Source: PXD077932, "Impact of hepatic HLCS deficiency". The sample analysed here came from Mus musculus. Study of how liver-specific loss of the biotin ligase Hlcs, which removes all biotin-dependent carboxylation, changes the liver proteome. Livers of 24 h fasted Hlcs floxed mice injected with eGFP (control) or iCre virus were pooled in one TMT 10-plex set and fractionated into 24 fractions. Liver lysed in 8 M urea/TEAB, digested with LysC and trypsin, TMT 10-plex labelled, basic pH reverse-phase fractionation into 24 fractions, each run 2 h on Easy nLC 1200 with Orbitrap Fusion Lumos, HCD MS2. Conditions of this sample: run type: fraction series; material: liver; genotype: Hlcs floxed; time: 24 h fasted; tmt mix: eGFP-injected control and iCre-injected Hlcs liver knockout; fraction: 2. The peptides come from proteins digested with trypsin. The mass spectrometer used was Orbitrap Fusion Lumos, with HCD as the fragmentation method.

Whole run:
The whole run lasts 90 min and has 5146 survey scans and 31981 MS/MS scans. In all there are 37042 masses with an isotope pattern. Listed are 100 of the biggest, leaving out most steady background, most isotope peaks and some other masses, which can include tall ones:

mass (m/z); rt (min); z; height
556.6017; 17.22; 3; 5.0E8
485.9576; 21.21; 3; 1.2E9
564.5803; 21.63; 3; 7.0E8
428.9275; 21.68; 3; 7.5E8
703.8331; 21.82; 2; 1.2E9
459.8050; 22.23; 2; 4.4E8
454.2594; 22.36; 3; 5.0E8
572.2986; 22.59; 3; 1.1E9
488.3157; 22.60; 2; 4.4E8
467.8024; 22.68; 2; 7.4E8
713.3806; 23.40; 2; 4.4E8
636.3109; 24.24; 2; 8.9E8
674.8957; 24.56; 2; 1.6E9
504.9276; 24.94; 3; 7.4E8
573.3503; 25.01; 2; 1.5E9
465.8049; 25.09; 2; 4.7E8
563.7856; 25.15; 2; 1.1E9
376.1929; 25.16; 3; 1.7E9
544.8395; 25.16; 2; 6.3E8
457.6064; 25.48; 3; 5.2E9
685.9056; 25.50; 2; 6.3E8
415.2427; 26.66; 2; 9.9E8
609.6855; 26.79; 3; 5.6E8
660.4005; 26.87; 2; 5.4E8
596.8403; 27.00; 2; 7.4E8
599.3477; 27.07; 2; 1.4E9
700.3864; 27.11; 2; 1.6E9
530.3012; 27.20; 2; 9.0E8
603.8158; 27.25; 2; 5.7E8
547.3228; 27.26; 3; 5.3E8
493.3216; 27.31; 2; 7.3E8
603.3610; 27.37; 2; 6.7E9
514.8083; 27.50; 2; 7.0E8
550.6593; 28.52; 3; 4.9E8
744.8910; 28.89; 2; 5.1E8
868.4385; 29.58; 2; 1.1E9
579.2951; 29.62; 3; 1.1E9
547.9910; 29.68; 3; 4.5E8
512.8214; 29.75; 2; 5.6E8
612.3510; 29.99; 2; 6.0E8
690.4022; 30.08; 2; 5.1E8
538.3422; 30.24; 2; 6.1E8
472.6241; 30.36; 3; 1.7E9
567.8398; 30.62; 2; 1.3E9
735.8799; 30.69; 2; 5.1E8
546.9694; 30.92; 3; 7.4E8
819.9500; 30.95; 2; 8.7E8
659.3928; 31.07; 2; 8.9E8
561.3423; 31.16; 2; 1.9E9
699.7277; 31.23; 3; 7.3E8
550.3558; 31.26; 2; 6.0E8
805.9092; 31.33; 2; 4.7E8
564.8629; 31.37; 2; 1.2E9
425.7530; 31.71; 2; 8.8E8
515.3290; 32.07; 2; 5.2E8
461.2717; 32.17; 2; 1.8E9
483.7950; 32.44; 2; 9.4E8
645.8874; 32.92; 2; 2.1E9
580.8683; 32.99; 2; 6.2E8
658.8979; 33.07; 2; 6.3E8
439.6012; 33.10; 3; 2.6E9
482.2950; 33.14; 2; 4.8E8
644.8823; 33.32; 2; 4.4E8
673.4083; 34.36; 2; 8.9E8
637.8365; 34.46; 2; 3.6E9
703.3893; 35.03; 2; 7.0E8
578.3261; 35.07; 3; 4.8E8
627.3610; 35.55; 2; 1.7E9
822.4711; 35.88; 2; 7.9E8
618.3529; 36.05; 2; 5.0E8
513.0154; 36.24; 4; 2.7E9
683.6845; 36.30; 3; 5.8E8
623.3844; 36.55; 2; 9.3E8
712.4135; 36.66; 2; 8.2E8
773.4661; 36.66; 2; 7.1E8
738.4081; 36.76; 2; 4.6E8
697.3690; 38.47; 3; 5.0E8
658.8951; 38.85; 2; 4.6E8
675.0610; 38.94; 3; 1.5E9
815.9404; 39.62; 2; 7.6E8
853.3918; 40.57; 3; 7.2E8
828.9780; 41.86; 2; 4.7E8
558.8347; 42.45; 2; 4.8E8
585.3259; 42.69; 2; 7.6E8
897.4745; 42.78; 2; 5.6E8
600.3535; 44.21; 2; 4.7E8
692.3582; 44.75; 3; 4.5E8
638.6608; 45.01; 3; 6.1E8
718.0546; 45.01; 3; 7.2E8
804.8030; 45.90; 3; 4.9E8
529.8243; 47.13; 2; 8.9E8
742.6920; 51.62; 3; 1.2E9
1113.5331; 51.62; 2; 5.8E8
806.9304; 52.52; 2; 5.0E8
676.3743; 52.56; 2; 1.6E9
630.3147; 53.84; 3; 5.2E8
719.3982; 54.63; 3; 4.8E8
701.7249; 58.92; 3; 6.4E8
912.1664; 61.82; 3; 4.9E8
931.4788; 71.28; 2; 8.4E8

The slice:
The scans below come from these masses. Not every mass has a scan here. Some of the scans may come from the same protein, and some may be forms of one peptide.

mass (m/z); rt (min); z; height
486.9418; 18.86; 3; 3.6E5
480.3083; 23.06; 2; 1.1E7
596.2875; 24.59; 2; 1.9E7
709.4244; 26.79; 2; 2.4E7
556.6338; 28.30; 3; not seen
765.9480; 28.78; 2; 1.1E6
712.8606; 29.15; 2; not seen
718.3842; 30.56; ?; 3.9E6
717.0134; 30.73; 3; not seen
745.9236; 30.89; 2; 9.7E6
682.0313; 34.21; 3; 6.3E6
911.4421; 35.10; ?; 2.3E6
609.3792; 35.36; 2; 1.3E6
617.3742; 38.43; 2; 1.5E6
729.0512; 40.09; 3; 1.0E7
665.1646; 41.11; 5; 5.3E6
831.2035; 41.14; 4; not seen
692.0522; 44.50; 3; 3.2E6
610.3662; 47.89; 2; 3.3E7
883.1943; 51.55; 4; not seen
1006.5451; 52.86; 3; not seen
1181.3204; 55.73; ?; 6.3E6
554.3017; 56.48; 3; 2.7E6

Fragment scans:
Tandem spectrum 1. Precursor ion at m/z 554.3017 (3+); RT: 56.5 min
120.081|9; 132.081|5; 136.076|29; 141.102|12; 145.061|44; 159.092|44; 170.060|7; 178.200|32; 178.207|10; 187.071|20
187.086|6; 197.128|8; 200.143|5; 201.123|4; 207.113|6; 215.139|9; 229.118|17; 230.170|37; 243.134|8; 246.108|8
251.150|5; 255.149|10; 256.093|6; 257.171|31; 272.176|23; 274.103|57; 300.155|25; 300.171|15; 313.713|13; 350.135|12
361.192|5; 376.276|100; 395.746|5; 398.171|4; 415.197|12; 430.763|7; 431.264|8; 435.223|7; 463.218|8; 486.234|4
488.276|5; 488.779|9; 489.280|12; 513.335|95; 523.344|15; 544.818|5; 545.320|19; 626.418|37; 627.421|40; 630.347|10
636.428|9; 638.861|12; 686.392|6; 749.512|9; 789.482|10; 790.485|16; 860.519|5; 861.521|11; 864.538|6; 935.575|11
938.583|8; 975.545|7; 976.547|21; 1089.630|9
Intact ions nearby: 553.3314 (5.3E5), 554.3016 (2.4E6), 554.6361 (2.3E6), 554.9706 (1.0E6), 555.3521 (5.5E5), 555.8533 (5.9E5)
Assigned peaks:
y1	376.276
y2	513.335
b3	274.103
b2	145.061
imm. W	159.092
y3	626.418
tag ion	230.170
y2^2	257.171
imm. Y	136.076
GEL internal	300.155
LW-CO internal	272.176
GE internal	187.071
LD internal	229.118
LW internal	300.171
y3^2	313.713
DAY internal	350.135
WLD internal	415.197
y4	789.482
EL-CO internal	215.139
EL internal	243.134
a3	246.108
LDAY internal	463.218
y6	975.545
y5^2	430.763
b3-H2O	256.093
y6^2	488.276
y5	860.519
LH internal	251.150
y7^2	544.818
LD-CO internal	201.123
GELW internal	486.234
Top hit: SGELWLDAYLHK(+229.16) (prob. 99%)
From: Acyl-CoA 6-desaturase (Fads2, Q9Z0R9)

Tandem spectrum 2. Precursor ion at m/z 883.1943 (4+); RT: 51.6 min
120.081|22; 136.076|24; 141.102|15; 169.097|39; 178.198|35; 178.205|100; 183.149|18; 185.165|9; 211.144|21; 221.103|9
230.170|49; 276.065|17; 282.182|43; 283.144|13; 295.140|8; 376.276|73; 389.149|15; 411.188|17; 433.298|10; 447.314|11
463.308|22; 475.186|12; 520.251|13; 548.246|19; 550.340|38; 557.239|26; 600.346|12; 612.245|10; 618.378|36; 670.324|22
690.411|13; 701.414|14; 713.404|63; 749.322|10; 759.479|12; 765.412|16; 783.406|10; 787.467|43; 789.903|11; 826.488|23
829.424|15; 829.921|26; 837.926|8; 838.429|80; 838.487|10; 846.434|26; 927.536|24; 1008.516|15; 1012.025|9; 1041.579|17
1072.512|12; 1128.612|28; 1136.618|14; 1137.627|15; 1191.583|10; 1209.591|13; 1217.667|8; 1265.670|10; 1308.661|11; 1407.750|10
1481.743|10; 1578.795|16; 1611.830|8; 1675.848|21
Assigned peaks:
y13^2	838.429
y1	376.276
y4	713.404
tag ion	230.170
b3	282.182
PA internal	169.097
y3	550.340
y8	1128.612
PAIC(+57.02)D internal	557.239
y13-NH3^2	829.921
y6	927.536
imm. Y	136.076
y5	826.488
imm. F	120.081
b6	670.324
y2	463.308
b2	211.144
y13	1675.848
PPSEH internal	548.246
a2	183.149
PPSE internal	411.188
y7	1041.579
C(+57.02)D internal	276.065
y12	1578.795
PA-CO internal	141.102
IC(+57.02)D internal	389.149
y13-H2O^2	829.424
PTEM(+15.99) internal	475.186
y12^2	789.903
PTEM(+15.99)H internal	612.245
b7	783.406
y9	1265.670
y11	1481.743
y16^2	1012.025
Top hit: IPAIC(+57.02)DIPTEM(+15.99)HISFLPPSEHSNTLYSSK(+229.16) (prob. 90%)
From: Aldehyde oxidase 1 (Aox1, O54754)

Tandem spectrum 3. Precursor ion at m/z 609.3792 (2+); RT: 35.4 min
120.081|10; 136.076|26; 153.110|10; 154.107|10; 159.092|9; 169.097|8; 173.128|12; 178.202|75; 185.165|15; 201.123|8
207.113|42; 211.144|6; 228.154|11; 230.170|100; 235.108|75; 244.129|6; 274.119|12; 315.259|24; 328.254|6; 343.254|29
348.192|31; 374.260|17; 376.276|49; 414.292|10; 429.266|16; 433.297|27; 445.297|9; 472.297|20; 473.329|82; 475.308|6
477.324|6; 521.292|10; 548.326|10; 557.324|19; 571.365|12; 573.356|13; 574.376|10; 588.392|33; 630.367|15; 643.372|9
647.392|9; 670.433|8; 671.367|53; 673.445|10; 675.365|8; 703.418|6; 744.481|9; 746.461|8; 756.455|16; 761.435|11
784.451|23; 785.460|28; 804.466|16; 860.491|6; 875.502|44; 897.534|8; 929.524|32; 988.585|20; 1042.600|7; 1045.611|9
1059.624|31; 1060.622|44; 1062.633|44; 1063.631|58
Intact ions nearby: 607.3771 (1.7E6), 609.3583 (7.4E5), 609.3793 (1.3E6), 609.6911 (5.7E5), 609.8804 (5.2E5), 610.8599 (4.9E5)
Assigned peaks:
tag ion	230.170
y1	376.276
y6	875.502
b1	343.254
b5	785.460
y2	433.297
a1	315.259
b2	472.297
y4-NH3	630.367
b3	571.365
y3	548.326
y4	647.392
y5	746.461
b4	670.433
Top hit: (+229.16)-IEVVDGK(+229.16) (prob. 99%)
From: General transcription factor IIE subunit 2 (Gtf2e2, Q9D902)

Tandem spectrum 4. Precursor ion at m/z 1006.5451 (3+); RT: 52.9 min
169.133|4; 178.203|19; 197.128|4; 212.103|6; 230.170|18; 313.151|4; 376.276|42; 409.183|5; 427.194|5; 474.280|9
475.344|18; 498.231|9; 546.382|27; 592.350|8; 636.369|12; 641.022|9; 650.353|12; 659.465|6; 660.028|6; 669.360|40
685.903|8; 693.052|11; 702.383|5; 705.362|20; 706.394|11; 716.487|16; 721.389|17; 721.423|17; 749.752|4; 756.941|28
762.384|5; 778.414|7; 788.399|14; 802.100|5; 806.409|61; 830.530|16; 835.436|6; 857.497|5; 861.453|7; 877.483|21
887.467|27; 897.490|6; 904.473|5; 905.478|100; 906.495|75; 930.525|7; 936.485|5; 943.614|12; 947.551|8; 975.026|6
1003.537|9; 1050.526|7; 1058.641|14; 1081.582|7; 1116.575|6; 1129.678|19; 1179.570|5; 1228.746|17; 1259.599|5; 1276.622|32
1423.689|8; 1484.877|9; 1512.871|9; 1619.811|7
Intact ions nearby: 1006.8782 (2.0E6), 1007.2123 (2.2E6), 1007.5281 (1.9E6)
Assigned peaks:
b7	905.478
b6	806.409
y1	376.276
b7-H2O	887.467
y3	546.382
a7	877.483
b5	705.362
y9	1129.678
tag ion	230.170
y2	475.344
y10	1228.746
y5	716.487
y6	830.530
y8	1058.641
b6-H2O	788.399
y7	943.614
PNTNA internal	498.231
a6	778.414
y4	659.465
PN internal	212.103
b9	1116.575
PNTN internal	427.194
PNT internal	313.151
VP internal	197.128
VP-CO internal	169.133
Top hit: (+229.16)-GTSTETVPNTNASGGSVVADLNGLAVK(+229.16) (prob. 99%)
From: Aldehyde oxidase 1 (Aox1, O54754)
Likely interfering peptide: (+229.16)-GIYLRDPVQVAAPSDHGVGIEPVFPENTENSEK(+229.16) (4+, m/z 1006.52): y3 592.350, y4 706.394, y5 835.436, y6 936.485, b6 947.551, y7 1050.526, y8 1179.570, y9 1276.622, y10 1423.689, b12 1512.871, y12 1619.811

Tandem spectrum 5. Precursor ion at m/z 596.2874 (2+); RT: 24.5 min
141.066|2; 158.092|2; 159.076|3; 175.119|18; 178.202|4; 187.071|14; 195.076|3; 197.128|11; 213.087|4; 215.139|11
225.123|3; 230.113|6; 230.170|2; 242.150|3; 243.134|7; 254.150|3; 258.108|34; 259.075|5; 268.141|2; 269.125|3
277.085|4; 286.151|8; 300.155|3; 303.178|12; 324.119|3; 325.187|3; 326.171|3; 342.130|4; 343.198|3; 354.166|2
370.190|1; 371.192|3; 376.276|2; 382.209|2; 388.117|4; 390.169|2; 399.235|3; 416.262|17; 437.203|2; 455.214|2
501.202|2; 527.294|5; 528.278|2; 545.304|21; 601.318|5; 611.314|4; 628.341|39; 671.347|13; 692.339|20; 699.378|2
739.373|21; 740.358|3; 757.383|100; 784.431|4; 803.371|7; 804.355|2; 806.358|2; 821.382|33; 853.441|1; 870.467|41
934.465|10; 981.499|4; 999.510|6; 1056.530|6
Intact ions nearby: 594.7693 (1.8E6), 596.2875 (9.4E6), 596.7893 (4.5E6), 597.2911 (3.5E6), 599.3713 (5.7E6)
Assigned peaks:
y6-CH4SO	757.383
y7-CH4SO	870.467
y5-CH4SO	628.341
b3	258.108
y6	821.382
y4	545.304
y5	692.339
y1	175.119
y3	416.262
y2	303.178
y7	934.465
y2-NH3	286.151
y6-H2O	803.371
y8-CH4SO	999.510
y9-CH4SO	1056.530
a3	230.113
y4-H2O	527.294
y3-NH3	399.235
a4	343.198
GEI internal	300.155
b4	371.192
y1-NH3	158.092
IEM(+15.99) internal	390.169
y4-NH3	528.278
y6-NH3	804.355
Top hit: AGEIEM(+15.99)ELQR (prob. 99%)
From: Alanine aminotransferase 2 (Gpt2, Q8BGT5)

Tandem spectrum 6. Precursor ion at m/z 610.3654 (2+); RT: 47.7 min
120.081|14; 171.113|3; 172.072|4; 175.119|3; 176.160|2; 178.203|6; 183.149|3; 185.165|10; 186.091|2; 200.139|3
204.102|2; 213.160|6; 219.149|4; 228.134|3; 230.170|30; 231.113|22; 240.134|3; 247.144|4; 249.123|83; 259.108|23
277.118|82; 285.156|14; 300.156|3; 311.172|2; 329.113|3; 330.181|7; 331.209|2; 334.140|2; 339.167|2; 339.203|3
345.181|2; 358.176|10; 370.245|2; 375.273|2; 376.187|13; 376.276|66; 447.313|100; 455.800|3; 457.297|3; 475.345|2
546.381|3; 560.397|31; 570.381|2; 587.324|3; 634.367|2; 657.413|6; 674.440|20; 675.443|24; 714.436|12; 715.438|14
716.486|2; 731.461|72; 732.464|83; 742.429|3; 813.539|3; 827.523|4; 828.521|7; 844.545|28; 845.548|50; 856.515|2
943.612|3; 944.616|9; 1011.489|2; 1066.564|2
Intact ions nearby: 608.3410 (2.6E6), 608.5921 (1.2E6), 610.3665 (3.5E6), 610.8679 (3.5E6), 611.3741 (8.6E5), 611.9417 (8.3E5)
Assigned peaks:
y2	447.313
a2	249.123
b2	277.118
y5	731.461
y1	376.276
y3	560.397
tag ion	230.170
y6	844.545
b2-H2O	259.108
y4	674.440
LGN internal	285.156
imm. F	120.081
b3	376.187
y5-NH3	714.436
b3-H2O	358.176
VL-CO internal	185.165
VL internal	213.160
y4-NH3	657.413
FV-CO internal	219.149
FV internal	247.144
GN internal	172.072
y6-NH3	827.523
NL-CO internal	200.139
y7	943.612
LG internal	171.113
NL internal	228.134
Top hit: EFVLGNLAK(+229.16) (prob. 99%)
From: Alanine aminotransferase 2 (Gpt2, Q8BGT5)

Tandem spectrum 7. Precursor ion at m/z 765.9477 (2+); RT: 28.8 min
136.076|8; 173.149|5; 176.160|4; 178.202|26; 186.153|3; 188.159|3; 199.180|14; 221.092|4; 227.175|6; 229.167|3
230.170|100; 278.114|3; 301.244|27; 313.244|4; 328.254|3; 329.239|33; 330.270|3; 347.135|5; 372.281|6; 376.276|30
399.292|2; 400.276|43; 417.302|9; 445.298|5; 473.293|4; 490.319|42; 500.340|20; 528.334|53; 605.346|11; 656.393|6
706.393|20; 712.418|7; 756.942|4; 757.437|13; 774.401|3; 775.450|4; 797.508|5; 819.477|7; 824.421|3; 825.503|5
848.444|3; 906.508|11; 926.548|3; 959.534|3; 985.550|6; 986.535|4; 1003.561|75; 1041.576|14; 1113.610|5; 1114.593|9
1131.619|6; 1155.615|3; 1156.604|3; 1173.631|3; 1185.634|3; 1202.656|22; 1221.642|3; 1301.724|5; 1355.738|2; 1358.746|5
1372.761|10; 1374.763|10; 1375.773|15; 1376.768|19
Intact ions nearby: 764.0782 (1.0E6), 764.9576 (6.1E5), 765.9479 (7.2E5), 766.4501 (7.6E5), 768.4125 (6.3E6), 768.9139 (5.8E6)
Assigned peaks:
tag ion	230.170
y7	1003.561
b3	528.334
b2	400.276
y2	490.319
b1	329.239
y1	376.276
a1	301.244
y9	1202.656
a3	500.340
y4	706.393
b8	1041.576
prec-NH3^2	757.437
y3	605.346
y6	906.508
y8-NH3	1114.593
b5	712.418
y5	819.477
a2	372.281
y7-H2O	985.550
y8	1131.619
b6	825.503
y8-H2O	1113.610
a6	797.508
y2-NH3	473.293
prec-H2O^2	756.942
y7-NH3	986.535
b7	926.548
b9	1155.615
y9-NH3	1185.634
Top hit: (+229.16)-VAQPSITDNK(+229.16) (prob. 99%)
From: Filamin-A (Flna, Q8BTM8)

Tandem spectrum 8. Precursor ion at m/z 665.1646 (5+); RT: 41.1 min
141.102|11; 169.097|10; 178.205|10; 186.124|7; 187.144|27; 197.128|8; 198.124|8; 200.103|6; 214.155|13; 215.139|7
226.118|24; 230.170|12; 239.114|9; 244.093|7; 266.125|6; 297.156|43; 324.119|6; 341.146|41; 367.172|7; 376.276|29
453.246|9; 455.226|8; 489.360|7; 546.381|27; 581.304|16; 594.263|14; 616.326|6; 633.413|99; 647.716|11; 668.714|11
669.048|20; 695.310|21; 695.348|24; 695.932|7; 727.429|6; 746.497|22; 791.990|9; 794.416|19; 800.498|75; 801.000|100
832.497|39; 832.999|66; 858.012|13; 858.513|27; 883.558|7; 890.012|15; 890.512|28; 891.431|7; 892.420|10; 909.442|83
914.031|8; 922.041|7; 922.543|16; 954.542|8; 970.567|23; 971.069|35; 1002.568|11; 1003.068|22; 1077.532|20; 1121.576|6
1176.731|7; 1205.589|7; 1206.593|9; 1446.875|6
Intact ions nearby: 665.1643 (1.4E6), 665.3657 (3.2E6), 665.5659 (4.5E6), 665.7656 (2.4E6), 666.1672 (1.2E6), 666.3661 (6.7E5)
Assigned peaks:
y13-CH4SO^2 M+1	801.000
y4	633.413
b8	909.442
y13-CH4SO^2	800.498
y13^2 M+1	832.999
PAQ internal	297.156
PQD internal	341.146
y13^2	832.497
y16-CH4SO^2 M+1	971.069
y1	376.276
y14^2 M+1	890.512
y3	546.381
a2	187.144
PQ internal	226.118
b6	695.348
y16-CH4SO^2	970.567
y16^2 M+1	1003.068
y5	746.497
y16^3 M+1	669.048
b10	1077.532
b7	794.416
b5	581.304
y14^2	890.012
y14-CH4SO^2	858.012
tag ion	230.170
y16^2	1002.568
y16^3	668.714
PA-CO internal	141.102
b8-NH3	892.420
PA internal	169.097
b11 M+1	1206.593
TH internal	239.114
b4	453.246
b8^2	455.226
PQ-CO internal	198.124
b2-H2O	197.128
y9-CH4SO	1176.731
b8-H2O	891.431
b2	215.139
b11	1205.589
THQ internal	367.172
y6	883.558
QD internal	244.093
y2	489.360
HQ internal	266.125
AQ internal	200.103
y11^2	727.429
Top hit: TLTHQNVDPAQLPQDPIGRPIM(+15.99)HLSGIK(+229.16) (prob. 95%)
From: Aldehyde oxidase 1 (Aox1, O54754)

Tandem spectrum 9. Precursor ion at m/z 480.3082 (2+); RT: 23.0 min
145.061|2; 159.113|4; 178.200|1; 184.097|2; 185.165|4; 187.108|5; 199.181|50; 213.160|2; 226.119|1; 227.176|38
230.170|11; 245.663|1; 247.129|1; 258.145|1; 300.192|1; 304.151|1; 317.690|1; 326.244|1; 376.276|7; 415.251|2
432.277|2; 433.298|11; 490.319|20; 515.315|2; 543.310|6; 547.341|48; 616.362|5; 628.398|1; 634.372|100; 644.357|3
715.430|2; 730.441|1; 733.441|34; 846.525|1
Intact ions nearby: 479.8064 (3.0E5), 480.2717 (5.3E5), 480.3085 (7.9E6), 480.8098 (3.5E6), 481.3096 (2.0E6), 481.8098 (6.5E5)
Assigned peaks:
y5	634.372
a2	199.181
y4	547.341
b2	227.176
y6	733.441
y3	490.319
tag ion	230.170
y2	433.298
y1	376.276
VS internal	187.108
y5-H2O	616.362
LV-CO internal	185.165
VS-CO internal	159.113
y7-NH3^2	415.251
y6-H2O	715.430
LV internal	213.160
SG internal	145.061
y7	846.525
y5^2	317.690
b3	326.244
LVS internal	300.192
Top hit: LLVSGGGK(+229.16) (prob. 99%)
From: Alanine aminotransferase 2 (Gpt2, Q8BGT5)

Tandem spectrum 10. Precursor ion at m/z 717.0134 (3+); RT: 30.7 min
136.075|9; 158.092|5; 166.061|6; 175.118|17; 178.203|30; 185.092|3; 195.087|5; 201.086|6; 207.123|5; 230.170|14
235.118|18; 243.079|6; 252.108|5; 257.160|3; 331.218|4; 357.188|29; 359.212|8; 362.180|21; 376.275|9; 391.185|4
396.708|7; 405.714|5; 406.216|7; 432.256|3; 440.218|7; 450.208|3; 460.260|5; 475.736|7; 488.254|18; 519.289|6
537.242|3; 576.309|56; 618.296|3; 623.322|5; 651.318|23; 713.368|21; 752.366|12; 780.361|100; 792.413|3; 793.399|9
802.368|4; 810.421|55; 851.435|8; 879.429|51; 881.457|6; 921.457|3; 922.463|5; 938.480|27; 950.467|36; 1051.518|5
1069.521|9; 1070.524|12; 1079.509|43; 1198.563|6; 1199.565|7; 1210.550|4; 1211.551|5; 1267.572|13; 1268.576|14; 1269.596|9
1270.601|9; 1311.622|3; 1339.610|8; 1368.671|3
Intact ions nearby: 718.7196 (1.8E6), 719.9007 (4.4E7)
Assigned peaks:
b4	780.361
y6	576.309
y8	810.421
b5	879.429
b7	1079.509
b6	950.467
y7^2	357.188
y10	938.480
b3	651.318
y7	713.368
b2	488.254
PH internal	235.118
y1	175.118
b9 M+1	1268.576
tag ion	230.170
b9	1267.572
a4	752.366
y11 M+1	1070.524
y13 M+1	1270.601
y11	1069.521
imm. Y	136.075
y8-NH3	793.399
y13	1269.596
b1	359.212
a5	851.435
y8^2 M+1	406.216
y8-H2O^2	396.708
y12 M+1	1199.565
y9	881.457
y5	519.289
y12	1198.563
AE internal	201.086
PH-CO internal	207.123
a2	460.260
b8 M+1	1211.551
a3	623.322
y8^2	405.714
y10-NH3 M+1	922.463
y1-NH3	158.092
y11-H2O	1051.518
HG internal	195.087
b8	1210.550
a1	331.218
PHGSAS internal	537.242
y8-H2O	792.413
y4	432.256
y10-NH3	921.457
y14	1368.671
y2-NH3	257.160
PHGSA internal	450.208
Top hit: (+229.16)-EEYEVAEMGAPHGSASVR via the M+1 peak (prob. 99%)
From: Interferon-induced transmembrane protein 3 (Ifitm3, Q9CQW9)

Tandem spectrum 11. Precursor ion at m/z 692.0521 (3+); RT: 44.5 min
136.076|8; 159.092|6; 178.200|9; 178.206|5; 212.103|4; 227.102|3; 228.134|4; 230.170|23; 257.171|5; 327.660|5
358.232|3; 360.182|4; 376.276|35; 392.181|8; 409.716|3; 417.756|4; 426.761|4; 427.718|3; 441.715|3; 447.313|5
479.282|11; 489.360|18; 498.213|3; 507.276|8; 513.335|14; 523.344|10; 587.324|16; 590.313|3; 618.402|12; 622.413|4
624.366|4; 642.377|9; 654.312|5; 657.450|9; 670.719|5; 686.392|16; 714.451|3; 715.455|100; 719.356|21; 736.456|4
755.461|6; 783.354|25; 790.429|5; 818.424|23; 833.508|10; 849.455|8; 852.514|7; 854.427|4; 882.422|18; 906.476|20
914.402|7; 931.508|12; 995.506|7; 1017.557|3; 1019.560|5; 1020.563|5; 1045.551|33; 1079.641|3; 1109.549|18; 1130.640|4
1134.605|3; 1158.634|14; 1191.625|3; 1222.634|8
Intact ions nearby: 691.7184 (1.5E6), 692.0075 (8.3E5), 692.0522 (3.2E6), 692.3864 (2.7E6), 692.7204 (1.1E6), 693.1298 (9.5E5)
Assigned peaks:
y4	715.455
y1	376.276
b8-CH4SO	1045.551
b5	783.354
tag ion	230.170
b6-CH4SO	818.424
b5-CH4SO	719.356
b8	1109.549
b6	882.422
y2	489.360
b9-CH4SO	1158.634
b7-CH4SO	931.508
y3	618.402
a3	479.282
b3	507.276
imm. Y	136.076
b9	1222.634
b7	995.506
y5	852.514
b4	654.312
prec-CH4SO^3	670.719
a6	854.427
y5^2	426.761
y5-H2O^2	417.756
IN internal	228.134
y7	1079.641
y4^2	358.232
b4-CH4SO	590.313
PE internal	227.102
Top hit: (+229.16)-GGYM(+15.99)EVINLHPEIK(+229.16) (prob. 99%)
From: Alanine aminotransferase 2 (Gpt2, Q8BGT5)

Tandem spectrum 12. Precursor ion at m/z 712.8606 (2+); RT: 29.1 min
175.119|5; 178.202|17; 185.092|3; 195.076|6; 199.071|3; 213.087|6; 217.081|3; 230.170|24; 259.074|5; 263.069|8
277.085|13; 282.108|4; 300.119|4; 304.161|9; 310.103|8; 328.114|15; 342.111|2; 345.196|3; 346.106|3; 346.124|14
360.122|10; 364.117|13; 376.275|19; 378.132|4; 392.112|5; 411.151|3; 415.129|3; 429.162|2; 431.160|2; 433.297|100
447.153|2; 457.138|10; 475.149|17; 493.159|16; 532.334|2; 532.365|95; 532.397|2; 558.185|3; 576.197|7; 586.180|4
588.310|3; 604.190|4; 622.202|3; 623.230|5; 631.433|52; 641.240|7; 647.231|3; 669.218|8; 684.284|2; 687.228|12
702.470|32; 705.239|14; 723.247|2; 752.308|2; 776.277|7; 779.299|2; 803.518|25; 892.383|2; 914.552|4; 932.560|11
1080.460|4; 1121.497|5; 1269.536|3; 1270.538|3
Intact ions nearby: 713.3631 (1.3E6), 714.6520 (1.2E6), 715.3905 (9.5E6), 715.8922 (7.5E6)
Assigned peaks:
y2	433.297
y3	532.365
y4	631.433
y5	702.470
y6	803.518
tag ion	230.170
y1	376.275
b4-H2O	475.149
b4	493.159
b3-H2O	328.114
b6-H2O	705.239
b3	346.124
M(+15.99)E internal	277.085
TDM(+15.99) internal	364.117
y7	932.560
M(+15.99)ET-H2O internal	360.122
DM(+15.99) internal	263.069
b7-H2O	776.277
b2-H2O	213.087
DM(+15.99)E internal	392.112
M(+15.99)E-H2O internal	259.074
b5-H2O	604.190
M(+15.99)ET internal	378.132
y7-H2O	914.552
TD internal	217.081
b5	622.202
TDM(+15.99)-H2O internal	346.106
TD-H2O internal	199.071
b4-CH4SO	429.162
b6	723.247
Top hit: (+42.01)-STDM(+15.99)ETAVVGK(+229.16) (prob. 99%)
From: Transmembrane protein 176A (Tmem176a, Q9DCS1)

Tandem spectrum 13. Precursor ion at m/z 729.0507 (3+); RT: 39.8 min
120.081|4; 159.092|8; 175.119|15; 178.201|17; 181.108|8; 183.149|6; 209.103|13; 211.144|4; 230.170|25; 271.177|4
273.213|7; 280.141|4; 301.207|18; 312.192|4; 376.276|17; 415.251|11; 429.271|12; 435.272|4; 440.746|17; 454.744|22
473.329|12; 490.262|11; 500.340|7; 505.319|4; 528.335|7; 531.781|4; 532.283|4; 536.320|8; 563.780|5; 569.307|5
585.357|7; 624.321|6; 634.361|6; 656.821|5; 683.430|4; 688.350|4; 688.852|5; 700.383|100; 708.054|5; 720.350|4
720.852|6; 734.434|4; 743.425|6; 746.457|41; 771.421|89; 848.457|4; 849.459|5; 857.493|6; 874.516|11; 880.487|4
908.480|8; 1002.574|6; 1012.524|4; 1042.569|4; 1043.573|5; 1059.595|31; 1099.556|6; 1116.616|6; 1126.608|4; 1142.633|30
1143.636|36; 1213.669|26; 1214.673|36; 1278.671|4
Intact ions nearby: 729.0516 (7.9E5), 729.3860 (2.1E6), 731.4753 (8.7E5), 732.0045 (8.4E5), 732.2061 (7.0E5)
Assigned peaks:
b5	700.383
b6	771.421
y6	746.457
y11-CH4SO M+1	1214.673
y10-CH4SO M+1	1143.636
y9	1059.595
y10-CH4SO	1142.633
y11-CH4SO	1213.669
tag ion	230.170
b7^2	454.744
b1	301.207
y1	175.119
AH internal	209.103
b2	415.251
y7	874.516
b8^2	490.262
b7	908.480
y4	536.320
AH-CO internal	181.108
a1	273.213
b4	585.357
b3	528.335
a3	500.340
PI-CO internal	183.149
y8	1002.574
b12^2 M+1	720.852
a6	743.425
y7-NH3	857.493
b9^2	563.780
y9-NH3 M+1	1043.573
y3	435.272
PI internal	211.144
a7	880.487
AHA internal	280.141
imm. F	120.081
y9-NH3	1042.569
b12^2	720.350
y2-NH3	271.177
PIT internal	312.192
Top hit: (+229.16)-ANIGDAHAM(+15.99)GQQPITFLR (prob. 99%)
From: Alanine aminotransferase 2 (Gpt2, Q8BGT5)

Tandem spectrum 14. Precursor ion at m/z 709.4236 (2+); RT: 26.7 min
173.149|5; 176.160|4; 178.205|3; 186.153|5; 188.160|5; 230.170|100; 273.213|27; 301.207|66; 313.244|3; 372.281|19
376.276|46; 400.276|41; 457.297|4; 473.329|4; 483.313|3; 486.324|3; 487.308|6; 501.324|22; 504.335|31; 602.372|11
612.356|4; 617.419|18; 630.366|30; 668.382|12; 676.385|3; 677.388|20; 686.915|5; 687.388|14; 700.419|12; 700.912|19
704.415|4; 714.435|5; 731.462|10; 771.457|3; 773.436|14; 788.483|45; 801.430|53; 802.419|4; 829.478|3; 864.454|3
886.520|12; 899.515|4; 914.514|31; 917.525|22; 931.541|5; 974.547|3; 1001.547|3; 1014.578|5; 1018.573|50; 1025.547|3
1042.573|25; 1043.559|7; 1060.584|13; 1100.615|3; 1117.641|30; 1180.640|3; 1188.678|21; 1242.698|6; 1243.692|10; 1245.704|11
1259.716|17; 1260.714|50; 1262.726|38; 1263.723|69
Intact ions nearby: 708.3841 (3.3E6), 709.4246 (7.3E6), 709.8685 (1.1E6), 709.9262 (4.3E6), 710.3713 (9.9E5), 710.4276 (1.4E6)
Assigned peaks:
tag ion	230.170
b1	301.207
b6	801.430
y7	1018.573
y1	376.276
y5	788.483
b2	400.276
b7	914.514
y2	504.335
b4	630.366
y8	1117.641
a1	273.213
b8	1042.573
y6	917.525
b3	501.324
prec-NH3^2	700.912
a2	372.281
y3	617.419
b5	687.388
a6	773.436
prec-H2O^2	700.419
a7	886.520
a4	602.372
y4	731.462
y2-NH3	487.308
a8	1014.578
y4-NH3	714.435
y6-H2O	899.515
b4-H2O	612.356
a3	473.329
y7-NH3	1001.547
y8-NH3	1100.615
b3-H2O	483.313
y5-NH3	771.457
y2-H2O	486.324
b8-NH3	1025.547
Top hit: (+229.16)-AVTEGNLQK(+229.16) (prob. 99%)
From: Immunity-related GTPase family M protein 3 (Igtp, Q9DCE9)

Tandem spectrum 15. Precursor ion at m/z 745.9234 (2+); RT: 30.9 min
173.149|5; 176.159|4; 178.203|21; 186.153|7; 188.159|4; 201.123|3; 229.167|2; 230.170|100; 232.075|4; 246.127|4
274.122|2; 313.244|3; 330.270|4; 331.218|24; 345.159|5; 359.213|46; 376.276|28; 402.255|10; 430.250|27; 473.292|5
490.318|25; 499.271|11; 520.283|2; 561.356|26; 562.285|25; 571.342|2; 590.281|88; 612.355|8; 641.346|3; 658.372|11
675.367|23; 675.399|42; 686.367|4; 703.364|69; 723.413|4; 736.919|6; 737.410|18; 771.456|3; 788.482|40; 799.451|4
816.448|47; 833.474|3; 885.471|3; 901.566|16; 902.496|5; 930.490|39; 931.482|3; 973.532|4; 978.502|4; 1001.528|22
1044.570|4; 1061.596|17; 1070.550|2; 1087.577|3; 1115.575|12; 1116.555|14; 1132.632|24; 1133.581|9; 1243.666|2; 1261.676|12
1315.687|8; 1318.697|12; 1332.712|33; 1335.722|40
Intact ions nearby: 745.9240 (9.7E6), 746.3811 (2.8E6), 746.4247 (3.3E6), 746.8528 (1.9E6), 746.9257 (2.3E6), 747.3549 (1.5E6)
Assigned peaks:
tag ion	230.170
b3	590.281
b4	703.364
b5	816.448
b1	359.213
y4	675.399
y5	788.482
b6	930.490
y1	376.276
b2	430.250
y3	561.356
a3	562.285
y2	490.318
y8	1132.632
a1	331.218
a4	675.367
b7	1001.528
prec-NH3^2	737.410
y7	1061.596
y6	901.566
b8	1115.575
y4-NH3	658.372
a2	402.255
prec-H2O^2	736.919
y2-NH3	473.292
AC(+57.02)I internal	345.159
a6	902.496
y7-NH3	1044.570
a7	973.532
AC(+57.02) internal	232.075
C(+57.02)I-CO internal	246.127
y5-NH3	771.456
a8	1087.577
C(+57.02)I internal	274.122
Top hit: (+229.16)-EAC(+57.02)IINANK(+229.16) (prob. 99%)
From: Afamin (Afm, O89020)

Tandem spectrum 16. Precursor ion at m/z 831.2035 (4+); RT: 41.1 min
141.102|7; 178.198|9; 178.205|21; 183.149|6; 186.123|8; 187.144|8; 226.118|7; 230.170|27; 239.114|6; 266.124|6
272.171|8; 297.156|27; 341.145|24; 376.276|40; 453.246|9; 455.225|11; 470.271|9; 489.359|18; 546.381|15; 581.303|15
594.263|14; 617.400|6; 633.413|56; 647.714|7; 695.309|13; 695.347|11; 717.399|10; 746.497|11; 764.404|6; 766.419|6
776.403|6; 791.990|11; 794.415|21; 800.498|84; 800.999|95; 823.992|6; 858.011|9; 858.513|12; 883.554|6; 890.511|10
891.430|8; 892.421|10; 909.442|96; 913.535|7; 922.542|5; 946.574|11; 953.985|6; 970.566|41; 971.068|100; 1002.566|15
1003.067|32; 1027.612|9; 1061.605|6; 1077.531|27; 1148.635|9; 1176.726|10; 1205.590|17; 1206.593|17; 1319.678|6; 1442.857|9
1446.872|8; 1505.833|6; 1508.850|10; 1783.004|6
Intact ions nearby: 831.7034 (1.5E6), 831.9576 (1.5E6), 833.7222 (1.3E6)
Same neutral mass as scan 8, in a different charge state and at about the same time. The peaks in common include that scan's b11, y1, y2, y3, y4, y5, y6 and y16^2.
Assigned peaks:
b8	909.442
y4	633.413
y16-CH4SO^2	970.566
y1	376.276
y16^2 M+1	1003.067
tag ion	230.170
b10	1077.531
PAQ internal	297.156
PQD internal	341.145
b7	794.415
y2	489.359
b11 M+1	1206.593
b11	1205.590
y3	546.381
b5	581.303
y16^2	1002.566
b6	695.347
b8^2	455.225
y5	746.497
y9-CH4SO	1176.726
b8-NH3	892.421
b4	453.246
a2	187.144
b8-H2O	891.430
y6	883.554
b7-H2O	776.403
y13-NH3^2	823.992
a7	766.419
Top hit: TLTHQNVDPAQLPQDPIGRPIM(+15.99)HLSGIK(+229.16) (prob. 90%)
From: Aldehyde oxidase 1 (Aox1, O54754)

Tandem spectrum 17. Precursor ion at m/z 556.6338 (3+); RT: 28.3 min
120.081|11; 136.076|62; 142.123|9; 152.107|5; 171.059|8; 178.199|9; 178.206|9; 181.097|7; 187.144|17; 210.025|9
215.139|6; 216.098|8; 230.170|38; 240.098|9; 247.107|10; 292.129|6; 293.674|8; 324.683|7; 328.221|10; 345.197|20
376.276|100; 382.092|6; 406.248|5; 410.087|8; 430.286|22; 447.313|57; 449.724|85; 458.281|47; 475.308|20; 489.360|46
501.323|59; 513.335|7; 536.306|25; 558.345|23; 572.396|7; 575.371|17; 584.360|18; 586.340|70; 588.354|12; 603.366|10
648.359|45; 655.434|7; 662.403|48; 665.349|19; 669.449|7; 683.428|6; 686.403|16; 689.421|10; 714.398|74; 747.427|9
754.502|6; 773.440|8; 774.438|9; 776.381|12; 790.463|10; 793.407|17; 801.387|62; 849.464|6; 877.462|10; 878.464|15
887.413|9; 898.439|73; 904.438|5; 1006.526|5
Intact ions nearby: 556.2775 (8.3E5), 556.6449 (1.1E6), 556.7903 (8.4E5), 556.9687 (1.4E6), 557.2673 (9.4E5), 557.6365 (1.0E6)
Assigned peaks:
y1	376.276
b3	501.323
b4	648.359
tag ion	230.170
y2	536.306
b2	430.286
y3	665.349
b4-CH4SO	584.360
y4	793.407
y4-NH3	776.381
b5	747.427
b5-CH4SO	683.428
y5-NH3	904.438
Top hit: (+229.16)-SLAM(+15.99)VQQEC(+57.02)K(+229.16) (prob. 99%)
From: Afamin (Afm, O89020)
Likely interfering peptide: (+229.16)-DLQQYQSQAK(+229.16) (3+, m/z 556.31): y2 447.313, b2 458.281, y3 575.371, b3 586.340, y4 662.403, b4 714.398, y5 790.463, b5 877.462

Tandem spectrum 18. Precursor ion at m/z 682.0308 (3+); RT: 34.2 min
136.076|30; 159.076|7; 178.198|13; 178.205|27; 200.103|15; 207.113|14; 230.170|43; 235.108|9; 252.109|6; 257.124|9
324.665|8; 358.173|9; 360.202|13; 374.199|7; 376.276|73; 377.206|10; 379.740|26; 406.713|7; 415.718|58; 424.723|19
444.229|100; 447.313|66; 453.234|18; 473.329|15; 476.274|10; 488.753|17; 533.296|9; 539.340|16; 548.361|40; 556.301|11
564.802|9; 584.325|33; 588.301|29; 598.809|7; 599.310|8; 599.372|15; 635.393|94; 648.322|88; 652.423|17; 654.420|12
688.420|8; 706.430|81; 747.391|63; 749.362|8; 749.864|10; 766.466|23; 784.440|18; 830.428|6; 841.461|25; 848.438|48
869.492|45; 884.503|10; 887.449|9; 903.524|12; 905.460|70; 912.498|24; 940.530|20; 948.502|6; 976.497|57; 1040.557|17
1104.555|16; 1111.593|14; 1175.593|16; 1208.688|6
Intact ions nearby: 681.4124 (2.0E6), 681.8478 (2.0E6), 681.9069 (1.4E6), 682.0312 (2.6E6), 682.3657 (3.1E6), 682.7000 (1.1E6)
Assigned peaks:
y4	635.393
b4	648.322
y5	706.430
y1	376.276
b7	905.460
y2	447.313
b5	747.391
b8	976.497
b6	848.438
y6	869.492
tag ion	230.170
y3	548.361
b4-CH4SO	584.325
imm. Y	136.076
b7-CH4SO	841.461
b8-CH4SO	912.498
y7	940.530
b6-CH4SO	784.440
b9-CH4SO	1040.557
b10	1175.593
b9	1104.555
AQ internal	200.103
b10-CH4SO	1111.593
AY-CO internal	207.113
b2	476.274
b1	377.206
GAQ internal	257.124
AY internal	235.108
b7-H2O	887.449
TGAQ internal	358.173
b3	533.296
y5-H2O	688.420
TG internal	159.076
b6-H2O	830.428
a8	948.502
Top hit: (+229.16)-M(+15.99)VGDVTGAQAYASTAK(+229.16) (prob. 99%)
From: Interferon-induced transmembrane protein 3 (Ifitm3, Q9CQW9)

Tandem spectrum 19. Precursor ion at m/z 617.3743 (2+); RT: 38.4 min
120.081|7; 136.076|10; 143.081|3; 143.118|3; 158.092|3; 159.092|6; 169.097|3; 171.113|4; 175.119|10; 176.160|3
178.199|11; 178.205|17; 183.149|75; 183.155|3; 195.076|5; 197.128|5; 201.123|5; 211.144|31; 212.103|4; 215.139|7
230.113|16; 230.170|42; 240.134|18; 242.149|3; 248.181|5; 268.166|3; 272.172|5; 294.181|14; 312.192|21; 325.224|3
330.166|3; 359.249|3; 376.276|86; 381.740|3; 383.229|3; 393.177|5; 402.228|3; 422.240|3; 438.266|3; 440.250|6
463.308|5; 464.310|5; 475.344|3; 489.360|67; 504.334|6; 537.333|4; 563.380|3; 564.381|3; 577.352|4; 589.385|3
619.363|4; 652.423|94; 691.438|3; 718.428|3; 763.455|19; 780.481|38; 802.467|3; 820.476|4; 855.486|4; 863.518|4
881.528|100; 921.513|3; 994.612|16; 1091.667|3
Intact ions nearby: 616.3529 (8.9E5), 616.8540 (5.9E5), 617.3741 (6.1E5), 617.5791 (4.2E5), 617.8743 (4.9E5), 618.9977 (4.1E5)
Assigned peaks:
y5	881.528
y3	652.423
y1	376.276
PI-CO internal	183.149
y2	489.360
tag ion	230.170
y4	780.481
PI internal	211.144
PIT internal	312.192
y4-NH3	763.455
b3	240.134
y6	994.612
TQ internal	230.113
PIT-H2O internal	294.181
imm. Y	136.076
IT internal	215.139
PITQ internal	440.250
TQY internal	393.177
IT-H2O internal	197.128
TQ-H2O internal	212.103
y7-H2O^2	537.333
y5-H2O	863.518
AP internal	169.097
APIT internal	383.229
y1-NH3	359.249
y7	1091.667
b2	143.081
Top hit: AAPITQYLK(+229.16) (prob. 99%)
From: Afamin (Afm, O89020)

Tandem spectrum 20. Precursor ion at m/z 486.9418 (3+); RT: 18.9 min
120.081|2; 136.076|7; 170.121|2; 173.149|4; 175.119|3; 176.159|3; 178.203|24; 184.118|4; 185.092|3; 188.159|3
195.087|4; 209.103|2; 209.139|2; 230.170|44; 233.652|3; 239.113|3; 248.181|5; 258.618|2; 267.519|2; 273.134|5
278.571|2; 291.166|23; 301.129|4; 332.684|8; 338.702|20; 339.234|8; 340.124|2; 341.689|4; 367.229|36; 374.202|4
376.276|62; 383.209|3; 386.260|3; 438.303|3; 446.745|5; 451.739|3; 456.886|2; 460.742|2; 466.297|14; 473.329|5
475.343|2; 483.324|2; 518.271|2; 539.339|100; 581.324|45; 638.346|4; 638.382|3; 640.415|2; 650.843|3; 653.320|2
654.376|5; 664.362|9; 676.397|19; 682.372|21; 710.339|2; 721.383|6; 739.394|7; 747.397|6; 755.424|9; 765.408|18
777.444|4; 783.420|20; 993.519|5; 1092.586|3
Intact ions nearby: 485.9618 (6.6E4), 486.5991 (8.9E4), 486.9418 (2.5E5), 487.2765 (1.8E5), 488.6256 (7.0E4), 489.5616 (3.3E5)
Assigned peaks:
y2	539.339
y1	376.276
b3	581.324
tag ion	230.170
b1	367.229
b3^2	291.166
b4	682.372
y3^2	338.702
b5	783.420
y3	676.397
b5-H2O	765.408
b2	466.297
b4-H2O	664.362
a5	755.424
a1	339.234
b4-H2O^2	332.684
imm. Y	136.076
HY-CO internal	273.134
y6	993.519
a4	654.376
b4^2	341.689
HY internal	301.129
b1^2	184.118
y4	777.444
TH internal	239.113
a2	438.303
y7	1092.586
b5-H2O^2	383.209
b2^2	233.652
b6-H2O^2	451.739
b6^2	460.742
Top hit: (+229.16)-HVDTTHYK(+229.16) (prob. 99%)
From: Aldehyde oxidase 1 (Aox1, O54754)

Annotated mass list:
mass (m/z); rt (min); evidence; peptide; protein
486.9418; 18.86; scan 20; (+229.16)-HVDTTHYK(+229.16); Aox1
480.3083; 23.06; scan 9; LLVSGGGK(+229.16); Gpt2
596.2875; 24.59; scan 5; AGEIEM(+15.99)ELQR; Gpt2
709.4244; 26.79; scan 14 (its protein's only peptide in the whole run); (+229.16)-AVTEGNLQK(+229.16); Igtp (rests on one peptide)
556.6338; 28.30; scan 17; (+229.16)-SLAM(+15.99)VQQEC(+57.02)K(+229.16); Afm
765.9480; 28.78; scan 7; (+229.16)-VAQPSITDNK(+229.16); Flna
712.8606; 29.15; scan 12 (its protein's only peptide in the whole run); (+42.01)-STDM(+15.99)ETAVVGK(+229.16); Tmem176a (rests on one peptide)
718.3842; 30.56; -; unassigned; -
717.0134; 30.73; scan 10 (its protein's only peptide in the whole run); (+229.16)-EEYEVAEMGAPHGSASVR via the M+1 peak; Ifitm3 (rests on one peptide)
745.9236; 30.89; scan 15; (+229.16)-EAC(+57.02)IINANK(+229.16); Afm
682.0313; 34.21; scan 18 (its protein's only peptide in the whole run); (+229.16)-M(+15.99)VGDVTGAQAYASTAK(+229.16); Ifitm3 (rests on one peptide)
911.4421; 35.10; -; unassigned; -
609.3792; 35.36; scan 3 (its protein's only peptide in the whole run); (+229.16)-IEVVDGK(+229.16); Gtf2e2 (rests on one peptide)
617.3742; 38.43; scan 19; AAPITQYLK(+229.16); Afm
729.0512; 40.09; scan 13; (+229.16)-ANIGDAHAM(+15.99)GQQPITFLR; Gpt2
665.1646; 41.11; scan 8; TLTHQNVDPAQLPQDPIGRPIM(+15.99)HLSGIK(+229.16); Aox1
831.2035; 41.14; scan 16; TLTHQNVDPAQLPQDPIGRPIM(+15.99)HLSGIK(+229.16); Aox1
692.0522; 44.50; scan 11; (+229.16)-GGYM(+15.99)EVINLHPEIK(+229.16); Gpt2
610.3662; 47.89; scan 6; EFVLGNLAK(+229.16); Gpt2
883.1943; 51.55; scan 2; IPAIC(+57.02)DIPTEM(+15.99)HISFLPPSEHSNTLYSSK(+229.16); Aox1
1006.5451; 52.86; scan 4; (+229.16)-GTSTETVPNTNASGGSVVADLNGLAVK(+229.16); Aox1
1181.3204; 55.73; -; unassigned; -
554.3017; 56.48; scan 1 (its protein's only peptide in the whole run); SGELWLDAYLHK(+229.16); Fads2 (rests on one peptide)

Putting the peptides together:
- Scans 2, 4, 8, 16 and 20: 4 peptides of Aldehyde oxidase 1 (Aox1, O54754). These scans cover residues 563-590, 953-960, 1069-1095 and 1233-1261 of its 1333 residues.
- Scans 5, 6, 9, 11 and 13: 5 peptides of Alanine aminotransferase 2 (Gpt2, Q8BGT5). These scans cover residues 72-81, 93-110, 196-203, 350-363 and 406-414 of its 522 residues.
- Scans 10 and 18: 2 peptides of Interferon-induced transmembrane protein 3 (Ifitm3, Q9CQW9). These scans cover residues 25-42 and 89-104 of its 137 residues.
- Scans 15, 17 and 19: 3 peptides of Afamin (Afm, O89020). These scans cover residues 206-214, 311-319 and 408-417 of its 608 residues.